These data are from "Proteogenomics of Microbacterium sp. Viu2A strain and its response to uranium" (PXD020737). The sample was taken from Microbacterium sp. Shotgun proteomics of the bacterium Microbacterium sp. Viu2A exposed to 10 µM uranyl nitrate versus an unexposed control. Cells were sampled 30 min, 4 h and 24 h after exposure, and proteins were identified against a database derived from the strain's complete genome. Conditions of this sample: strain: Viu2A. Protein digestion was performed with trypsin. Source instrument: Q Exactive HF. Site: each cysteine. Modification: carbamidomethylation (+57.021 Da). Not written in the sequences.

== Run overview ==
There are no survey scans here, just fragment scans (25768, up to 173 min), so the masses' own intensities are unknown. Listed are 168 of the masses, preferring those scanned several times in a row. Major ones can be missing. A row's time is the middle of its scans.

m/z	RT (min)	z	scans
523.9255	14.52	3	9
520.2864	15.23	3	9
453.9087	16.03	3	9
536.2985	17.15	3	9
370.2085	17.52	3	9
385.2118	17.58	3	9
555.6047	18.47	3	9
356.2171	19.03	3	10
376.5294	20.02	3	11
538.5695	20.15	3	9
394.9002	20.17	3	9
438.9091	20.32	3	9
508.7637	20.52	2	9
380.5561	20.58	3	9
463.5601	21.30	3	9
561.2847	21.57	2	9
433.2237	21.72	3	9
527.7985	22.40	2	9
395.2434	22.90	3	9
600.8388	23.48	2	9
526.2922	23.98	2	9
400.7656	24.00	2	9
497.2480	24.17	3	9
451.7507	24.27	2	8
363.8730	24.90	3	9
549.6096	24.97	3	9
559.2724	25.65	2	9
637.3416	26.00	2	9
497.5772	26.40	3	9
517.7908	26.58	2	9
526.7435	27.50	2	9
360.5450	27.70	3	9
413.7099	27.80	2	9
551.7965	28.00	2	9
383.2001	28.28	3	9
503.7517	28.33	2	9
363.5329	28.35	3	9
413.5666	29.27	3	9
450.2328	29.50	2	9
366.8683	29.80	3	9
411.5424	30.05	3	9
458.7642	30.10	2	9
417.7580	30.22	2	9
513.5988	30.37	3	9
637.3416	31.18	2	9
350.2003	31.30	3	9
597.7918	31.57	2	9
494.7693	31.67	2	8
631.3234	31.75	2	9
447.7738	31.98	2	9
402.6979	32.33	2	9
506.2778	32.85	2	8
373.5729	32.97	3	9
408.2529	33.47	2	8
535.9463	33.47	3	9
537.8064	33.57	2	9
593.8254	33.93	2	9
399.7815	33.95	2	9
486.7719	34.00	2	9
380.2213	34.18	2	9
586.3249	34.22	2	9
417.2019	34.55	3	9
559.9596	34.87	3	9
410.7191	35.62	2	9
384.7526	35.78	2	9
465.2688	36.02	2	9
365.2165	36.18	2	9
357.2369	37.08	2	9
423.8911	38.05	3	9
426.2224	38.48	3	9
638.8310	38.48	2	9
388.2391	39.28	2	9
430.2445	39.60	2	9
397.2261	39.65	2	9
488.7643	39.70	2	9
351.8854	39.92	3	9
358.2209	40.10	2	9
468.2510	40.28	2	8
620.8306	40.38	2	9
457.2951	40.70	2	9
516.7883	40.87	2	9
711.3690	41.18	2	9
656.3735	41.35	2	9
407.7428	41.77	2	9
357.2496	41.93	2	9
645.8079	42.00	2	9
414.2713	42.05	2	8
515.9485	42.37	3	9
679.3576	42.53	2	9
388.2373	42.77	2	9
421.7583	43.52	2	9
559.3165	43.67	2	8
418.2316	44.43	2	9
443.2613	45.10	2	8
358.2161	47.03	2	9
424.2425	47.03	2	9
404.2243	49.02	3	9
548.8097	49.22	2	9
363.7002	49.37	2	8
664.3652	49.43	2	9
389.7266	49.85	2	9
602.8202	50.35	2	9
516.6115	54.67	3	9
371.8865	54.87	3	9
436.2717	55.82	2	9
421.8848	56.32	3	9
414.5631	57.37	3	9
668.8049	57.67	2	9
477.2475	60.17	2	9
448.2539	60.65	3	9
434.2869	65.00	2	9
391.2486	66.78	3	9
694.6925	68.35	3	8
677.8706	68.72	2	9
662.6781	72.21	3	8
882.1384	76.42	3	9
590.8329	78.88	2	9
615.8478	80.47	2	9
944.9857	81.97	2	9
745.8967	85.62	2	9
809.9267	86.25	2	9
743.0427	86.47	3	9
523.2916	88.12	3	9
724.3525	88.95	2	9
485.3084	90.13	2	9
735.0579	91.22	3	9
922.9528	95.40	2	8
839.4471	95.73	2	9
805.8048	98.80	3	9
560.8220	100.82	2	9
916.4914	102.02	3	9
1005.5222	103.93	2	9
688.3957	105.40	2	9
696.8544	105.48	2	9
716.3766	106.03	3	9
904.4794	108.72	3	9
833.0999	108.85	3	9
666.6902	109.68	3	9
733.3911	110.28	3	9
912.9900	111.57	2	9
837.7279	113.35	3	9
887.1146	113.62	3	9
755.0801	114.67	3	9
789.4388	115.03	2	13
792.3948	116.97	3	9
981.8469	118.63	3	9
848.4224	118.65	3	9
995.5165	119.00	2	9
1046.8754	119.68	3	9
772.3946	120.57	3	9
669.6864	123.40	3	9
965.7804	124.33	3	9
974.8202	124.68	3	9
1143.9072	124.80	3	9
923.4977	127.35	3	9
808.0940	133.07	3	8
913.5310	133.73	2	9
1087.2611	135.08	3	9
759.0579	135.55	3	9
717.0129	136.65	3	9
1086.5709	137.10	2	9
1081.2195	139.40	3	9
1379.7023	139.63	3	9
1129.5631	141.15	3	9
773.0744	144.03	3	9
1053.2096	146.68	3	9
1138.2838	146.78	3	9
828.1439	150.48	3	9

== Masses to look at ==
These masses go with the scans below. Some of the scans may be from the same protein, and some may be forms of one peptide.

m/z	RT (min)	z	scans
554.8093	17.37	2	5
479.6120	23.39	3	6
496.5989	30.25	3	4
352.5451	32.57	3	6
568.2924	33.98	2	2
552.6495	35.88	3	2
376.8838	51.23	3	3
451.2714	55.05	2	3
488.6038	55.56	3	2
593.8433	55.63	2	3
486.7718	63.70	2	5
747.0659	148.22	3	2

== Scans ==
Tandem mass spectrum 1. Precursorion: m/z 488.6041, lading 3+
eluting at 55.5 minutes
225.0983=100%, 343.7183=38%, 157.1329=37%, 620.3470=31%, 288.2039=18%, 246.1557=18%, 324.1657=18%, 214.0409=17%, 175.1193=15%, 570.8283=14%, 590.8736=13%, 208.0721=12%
Sequence: SHVLPEDIRELR, good
Protein: Hypothetical MoxR-like ATPase (MLI01_00740, A0A4Y4B2X2, Microbacterium maritypicum)
Peak annotations: {"175.1193": "y1+", "288.2039": "y2+", "343.7183": "y5++", "570.8283": "y9++", "620.3470": "y10++", "225.0983": "b2+", "324.1657": "b3+"}

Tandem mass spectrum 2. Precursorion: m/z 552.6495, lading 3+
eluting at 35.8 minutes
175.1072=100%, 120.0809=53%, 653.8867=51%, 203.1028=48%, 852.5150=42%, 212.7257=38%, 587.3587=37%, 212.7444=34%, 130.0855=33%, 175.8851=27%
Sequence: TTFLNNLHKGQVRK, good
Protein: 30S ribosomal protein S1 (rpsA, A0ACD4B9M4, Microbacterium maritypicum)
Peak annotations: {"587.3587": "y5+", "852.5150": "y7+", "653.8867": "y11++", "203.1028": "b2+", "130.0855": "y1-NH3+", "175.1072": "a2+", "120.0809": "imm F"}

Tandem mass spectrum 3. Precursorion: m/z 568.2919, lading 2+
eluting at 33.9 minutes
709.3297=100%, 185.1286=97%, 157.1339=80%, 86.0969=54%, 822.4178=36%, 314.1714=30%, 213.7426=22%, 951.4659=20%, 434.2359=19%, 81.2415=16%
Sequence: LAELGAM(ox)ATSR, good
Protein: Dihydroorotase (pyrC, A0AAD3X5H9, Microbacterium maritypicum)
Peak annotations: {"434.2359": "y4+", "709.3297": "y7+", "822.4178": "y8+", "951.4659": "y9+", "185.1286": "b2+", "314.1714": "b3+", "157.1339": "a2+", "86.0969": "imm L/I"}

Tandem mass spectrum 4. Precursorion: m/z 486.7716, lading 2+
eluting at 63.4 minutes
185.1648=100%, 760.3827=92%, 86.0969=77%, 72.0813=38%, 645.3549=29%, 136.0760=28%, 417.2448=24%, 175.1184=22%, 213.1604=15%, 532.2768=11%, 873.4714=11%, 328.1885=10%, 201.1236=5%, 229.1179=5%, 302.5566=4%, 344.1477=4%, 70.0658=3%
Sequence: VIDIDLER, firm
Protein: 30S ribosomal protein S1 (rpsA, A0ACD4B9M4, Microbacterium maritypicum)
Peak annotations: {"175.1184": "y1+", "417.2448": "y3+", "532.2768": "y4+", "645.3549": "y5+", "760.3827": "y6+", "873.4714": "y7+", "213.1604": "b2+", "328.1885": "b3+", "185.1648": "a2+", "201.1236": "internal ID-CO", "229.1179": "internal ID", "344.1477": "internal DID", "72.0813": "imm V", "86.0969": "imm L/I"}

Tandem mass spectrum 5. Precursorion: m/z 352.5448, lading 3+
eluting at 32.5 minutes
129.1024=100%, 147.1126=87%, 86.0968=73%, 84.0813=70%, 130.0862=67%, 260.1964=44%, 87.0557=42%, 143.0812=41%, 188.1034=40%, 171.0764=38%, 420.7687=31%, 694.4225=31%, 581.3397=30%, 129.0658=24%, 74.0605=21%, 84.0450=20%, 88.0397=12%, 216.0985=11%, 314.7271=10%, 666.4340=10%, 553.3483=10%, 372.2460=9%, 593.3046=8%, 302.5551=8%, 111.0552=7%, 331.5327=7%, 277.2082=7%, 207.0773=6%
Sequence: NTPDRLVLK, firm
Protein: 50S ribosomal protein L33 (rpmG, A0ACD4B5S9, Microbacterium maritypicum)
Peak annotations: {"147.1126": "y1+", "74.0605": "y1++", "260.1964": "y2+", "314.7271": "y5++", "372.2460": "y6++", "420.7687": "y7++", "216.0985": "b2+", "129.1024": "y1-H2O+", "130.0862": "y1-NH3+", "87.0557": "a1+", "188.1034": "a2+", "581.3397": "internal PDRLV", "694.4225": "internal PDRLVL", "84.0813": "imm K-NH3", "86.0968": "imm L/I", "88.0397": "imm D"}

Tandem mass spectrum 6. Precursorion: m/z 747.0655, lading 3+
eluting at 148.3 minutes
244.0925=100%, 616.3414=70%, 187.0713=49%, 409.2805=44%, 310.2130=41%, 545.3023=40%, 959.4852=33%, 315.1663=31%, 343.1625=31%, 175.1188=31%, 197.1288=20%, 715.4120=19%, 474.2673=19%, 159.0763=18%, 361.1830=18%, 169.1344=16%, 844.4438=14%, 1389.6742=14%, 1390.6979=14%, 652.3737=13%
Sequence: DAGVPVIVVSTELDEVAALADR, firm
Protein: ABC transporter ATP-binding protein (NMQ05_06235, A0ACD4B9D9, Microbacterium maritypicum)
Peak annotations: {"175.1188": "y1+", "361.1830": "y3+", "474.2673": "y4+", "545.3023": "y5+", "616.3414": "y6+", "715.4120": "y7+", "844.4438": "y8+", "959.4852": "y9+", "1389.6742": "y13+", "187.0713": "b2+", "244.0925": "b3+", "343.1625": "b4+", "652.3737": "b7+", "159.0763": "a2+", "315.1663": "a4+", "169.1344": "internal VP-CO", "197.1288": "internal VP", "310.2130": "internal PVI", "409.2805": "internal VPVI"}

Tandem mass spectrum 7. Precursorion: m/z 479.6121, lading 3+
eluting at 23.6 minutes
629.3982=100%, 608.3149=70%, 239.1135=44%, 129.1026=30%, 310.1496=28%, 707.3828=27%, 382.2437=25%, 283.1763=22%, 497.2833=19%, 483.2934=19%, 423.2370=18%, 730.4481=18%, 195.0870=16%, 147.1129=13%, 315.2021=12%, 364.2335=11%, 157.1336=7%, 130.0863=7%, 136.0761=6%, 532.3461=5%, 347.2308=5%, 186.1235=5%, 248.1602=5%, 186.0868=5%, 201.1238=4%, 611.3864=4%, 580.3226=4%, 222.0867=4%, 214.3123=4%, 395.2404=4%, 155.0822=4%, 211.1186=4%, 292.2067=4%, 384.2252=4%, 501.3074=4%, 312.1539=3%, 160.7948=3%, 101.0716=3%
Sequence: THAIGQVTPGKVTK, firm
Protein: 30S ribosomal protein S1 (rpsA, A0ACD4B9M4, Microbacterium maritypicum)
Peak annotations: {"147.1129": "y1+", "248.1602": "y2+", "347.2308": "y3+", "532.3461": "y5+", "629.3982": "y6+", "315.2021": "y6++", "730.4481": "y7+", "239.1135": "b2+", "310.1496": "b3+", "423.2370": "b4+", "608.3149": "b6+", "707.3828": "b7+", "129.1026": "y1-H2O+", "130.0863": "y1-NH3+", "611.3864": "y6-H2O+", "211.1186": "a2+", "395.2404": "a4+", "580.3226": "a6+", "155.0822": "internal PG", "186.0868": "internal GQ", "186.1235": "internal GK", "201.1238": "internal VT", "283.1763": "internal PGK", "382.2437": "internal PGKV", "384.2252": "internal TPGK", "483.2934": "internal PGKVT", "101.0716": "imm Q"}

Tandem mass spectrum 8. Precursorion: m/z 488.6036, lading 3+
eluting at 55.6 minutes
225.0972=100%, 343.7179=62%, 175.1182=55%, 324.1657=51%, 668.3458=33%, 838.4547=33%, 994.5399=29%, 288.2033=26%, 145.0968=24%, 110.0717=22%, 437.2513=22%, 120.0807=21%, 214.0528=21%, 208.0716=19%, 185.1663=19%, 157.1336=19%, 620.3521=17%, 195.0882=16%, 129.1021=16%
The same precursor as scan 1 and at about the same time. Shared peaks include scan 1's b2+, b3+, y1+, y2+, y5++ and y10++.
Sequence: SHVLPEDIRELR, firm
Protein: Hypothetical MoxR-like ATPase (MLI01_00740, A0A4Y4B2X2, Microbacterium maritypicum)
Peak annotations: {"175.1182": "y1+", "288.2033": "y2+", "343.7179": "y5++", "620.3521": "y10++", "225.0972": "b2+", "324.1657": "b3+", "437.2513": "b4+", "110.0717": "imm H"}

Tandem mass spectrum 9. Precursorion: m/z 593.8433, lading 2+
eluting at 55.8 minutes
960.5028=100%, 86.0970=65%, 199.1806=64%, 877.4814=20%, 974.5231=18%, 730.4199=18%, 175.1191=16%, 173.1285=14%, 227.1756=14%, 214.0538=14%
Sequence: IITEANVTGIR, good
Protein: Phytoene desaturase family protein (crtI, A0ACD4B3S0, Microbacterium maritypicum)
Peak annotations: {"175.1191": "y1+", "730.4199": "y7+", "960.5028": "y9+", "227.1756": "b2+", "199.1806": "a2+", "86.0970": "imm L/I"}

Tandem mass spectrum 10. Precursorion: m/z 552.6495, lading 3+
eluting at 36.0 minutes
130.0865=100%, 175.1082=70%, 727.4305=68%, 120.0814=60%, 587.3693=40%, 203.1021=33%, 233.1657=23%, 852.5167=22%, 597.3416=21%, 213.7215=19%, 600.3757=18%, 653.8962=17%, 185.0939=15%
Same precursor as scan 2 and at about the same time. The peaks in common include that scan's b2+, y5+, y7+ and y11++.
Sequence: TTFLNNLHKGQVRK, good
Protein: 30S ribosomal protein S1 (rpsA, A0ACD4B9M4, Microbacterium maritypicum)
Peak annotations: {"587.3693": "y5+", "852.5167": "y7+", "597.3416": "y10++", "653.8962": "y11++", "727.4305": "y12++", "203.1021": "b2+", "130.0865": "y1-NH3+", "185.0939": "b2-H2O+", "175.1082": "a2+", "120.0814": "imm F"}

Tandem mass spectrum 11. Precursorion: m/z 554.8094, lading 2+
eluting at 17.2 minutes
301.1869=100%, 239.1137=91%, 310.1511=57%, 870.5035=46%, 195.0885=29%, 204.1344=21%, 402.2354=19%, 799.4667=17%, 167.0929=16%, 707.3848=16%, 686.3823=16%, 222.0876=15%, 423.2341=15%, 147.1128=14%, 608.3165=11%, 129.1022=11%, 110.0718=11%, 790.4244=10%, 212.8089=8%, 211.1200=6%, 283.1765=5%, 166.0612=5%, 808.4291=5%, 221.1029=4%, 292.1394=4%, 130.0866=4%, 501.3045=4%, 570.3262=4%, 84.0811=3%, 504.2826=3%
Against scan 7, this peptide measures about 328.21 Da lighter. Shared peaks include that scan's b2+, b3+, b4+, b6+, b7+ and y1+. Moved by the same mass: that scan's y5+ to 204.1344 (y2+ here), y6+ to 301.1869 (y3+ here), y7+ to 402.2354 (y4+ here).
Sequence: THAIGQVTPGK, firm
Protein: 30S ribosomal protein S1 (rpsA, A0ACD4B9M4, Microbacterium maritypicum)
Peak annotations: {"147.1128": "y1+", "204.1344": "y2+", "301.1869": "y3+", "402.2354": "y4+", "501.3045": "y5+", "686.3823": "y7+", "799.4667": "y8+", "870.5035": "y9+", "504.2826": "y10++", "239.1137": "b2+", "310.1511": "b3+", "423.2341": "b4+", "608.3165": "b6+", "707.3848": "b7+", "808.4291": "b8+", "129.1022": "y1-H2O+", "130.0866": "y1-NH3+", "283.1765": "y3-H2O+", "221.1029": "b2-H2O+", "292.1394": "b3-H2O+", "790.4244": "b8-H2O+", "211.1200": "a2+", "84.0811": "imm K-NH3", "110.0718": "imm H"}

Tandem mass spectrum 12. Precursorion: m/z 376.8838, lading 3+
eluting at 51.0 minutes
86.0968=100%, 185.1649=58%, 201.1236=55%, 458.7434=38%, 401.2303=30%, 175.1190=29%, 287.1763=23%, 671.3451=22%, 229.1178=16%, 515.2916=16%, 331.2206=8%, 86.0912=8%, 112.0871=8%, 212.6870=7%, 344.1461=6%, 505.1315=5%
Sequence: VIDIDLERR, firm
Protein: 30S ribosomal protein S1 (rpsA, A0ACD4B9M4, Microbacterium maritypicum)
Peak annotations: {"175.1190": "y1+", "331.2206": "y2+", "287.1763": "y4++", "401.2303": "y6++", "458.7434": "y7++", "515.2916": "y8++", "671.3451": "y5-NH3+", "185.1649": "a2+", "201.1236": "internal ID-CO", "229.1178": "internal ID", "344.1461": "internal DID", "86.0968": "imm L/I", "112.0871": "imm R-NH3"}

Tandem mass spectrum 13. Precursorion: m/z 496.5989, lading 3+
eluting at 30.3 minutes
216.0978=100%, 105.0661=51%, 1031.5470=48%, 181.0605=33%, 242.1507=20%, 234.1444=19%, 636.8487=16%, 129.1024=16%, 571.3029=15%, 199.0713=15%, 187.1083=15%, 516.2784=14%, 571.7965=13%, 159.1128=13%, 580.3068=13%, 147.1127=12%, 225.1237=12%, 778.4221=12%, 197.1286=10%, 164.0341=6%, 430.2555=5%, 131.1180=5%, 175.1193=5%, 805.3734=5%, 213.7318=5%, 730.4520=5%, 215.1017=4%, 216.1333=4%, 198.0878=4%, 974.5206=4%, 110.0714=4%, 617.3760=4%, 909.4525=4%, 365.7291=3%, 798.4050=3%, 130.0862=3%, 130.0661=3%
Sequence: SQIQGDELRVQSK, firm
Protein: YajQ family cyclic di-GMP-binding protein (NMQ05_14680, A0ACD4B4C5, Microbacterium maritypicum)
Peak annotations: {"147.1127": "y1+", "234.1444": "y2+", "617.3760": "y5+", "730.4520": "y6+", "365.7291": "y6++", "430.2555": "y7++", "974.5206": "y8+", "1031.5470": "y9+", "516.2784": "y9++", "580.3068": "y10++", "636.8487": "y11++", "216.0978": "b2+", "129.1024": "y1-H2O+", "130.0862": "y1-NH3+", "216.1333": "y2-H2O+", "571.3029": "y10-H2O++", "571.7965": "y10-NH3++", "198.0878": "b2-H2O+", "199.0713": "b2-NH3+", "242.1507": "internal QI"}

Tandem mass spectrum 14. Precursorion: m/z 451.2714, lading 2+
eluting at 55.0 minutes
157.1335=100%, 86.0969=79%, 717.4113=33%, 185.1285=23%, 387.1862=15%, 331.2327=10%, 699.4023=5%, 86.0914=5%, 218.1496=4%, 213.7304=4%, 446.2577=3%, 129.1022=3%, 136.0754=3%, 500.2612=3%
Sequence: ALGTLDIAK, firm
Protein: ABC transporter ATP-binding protein (NMQ05_06235, A0ACD4B9D9, Microbacterium maritypicum)
Peak annotations: {"218.1496": "y2+", "331.2327": "y3+", "446.2577": "y4+", "717.4113": "y7+", "185.1285": "b2+", "129.1022": "y1-H2O+", "699.4023": "y7-H2O+", "157.1335": "a2+", "387.1862": "internal GTLD", "86.0969": "imm L/I"}

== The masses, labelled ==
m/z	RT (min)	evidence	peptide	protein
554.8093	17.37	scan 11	THAIGQVTPGK	rpsA
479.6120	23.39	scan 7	THAIGQVTPGKVTK	rpsA
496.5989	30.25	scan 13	SQIQGDELRVQSK	YajQ family cyclic di-GMP-binding protein (A0ACD4B4C5)
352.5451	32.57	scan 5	NTPDRLVLK	rpmG
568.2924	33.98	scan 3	LAELGAM(ox)ATSR	pyrC
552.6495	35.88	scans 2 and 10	TTFLNNLHKGQVRK	rpsA
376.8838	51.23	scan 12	VIDIDLERR	rpsA
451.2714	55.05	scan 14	ALGTLDIAK	ABC transporter ATP-binding protein (A0ACD4B9D9)
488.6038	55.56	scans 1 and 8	SHVLPEDIRELR	Hypothetical MoxR-like ATPase (A0A4Y4B2X2)
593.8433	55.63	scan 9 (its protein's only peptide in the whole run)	IITEANVTGIR	crtI (rests on one peptide)
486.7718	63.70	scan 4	VIDIDLER	rpsA
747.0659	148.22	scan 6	DAGVPVIVVSTELDEVAALADR	ABC transporter ATP-binding protein (A0ACD4B9D9)

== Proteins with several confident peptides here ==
- Scans 2, 4, 7, 10, 11 and 12: 5 peptides of 30S ribosomal protein S1 (rpsA, A0ACD4B9M4, Microbacterium maritypicum). These scans cover residues 202-215, 292-305 and 350-358 of its 484 residues.
- Scans 6 and 14: 2 peptides of ABC transporter ATP-binding protein (NMQ05_06235, A0ACD4B9D9, Microbacterium maritypicum). These scans cover residues 107-115 and 447-468 of its 504 residues.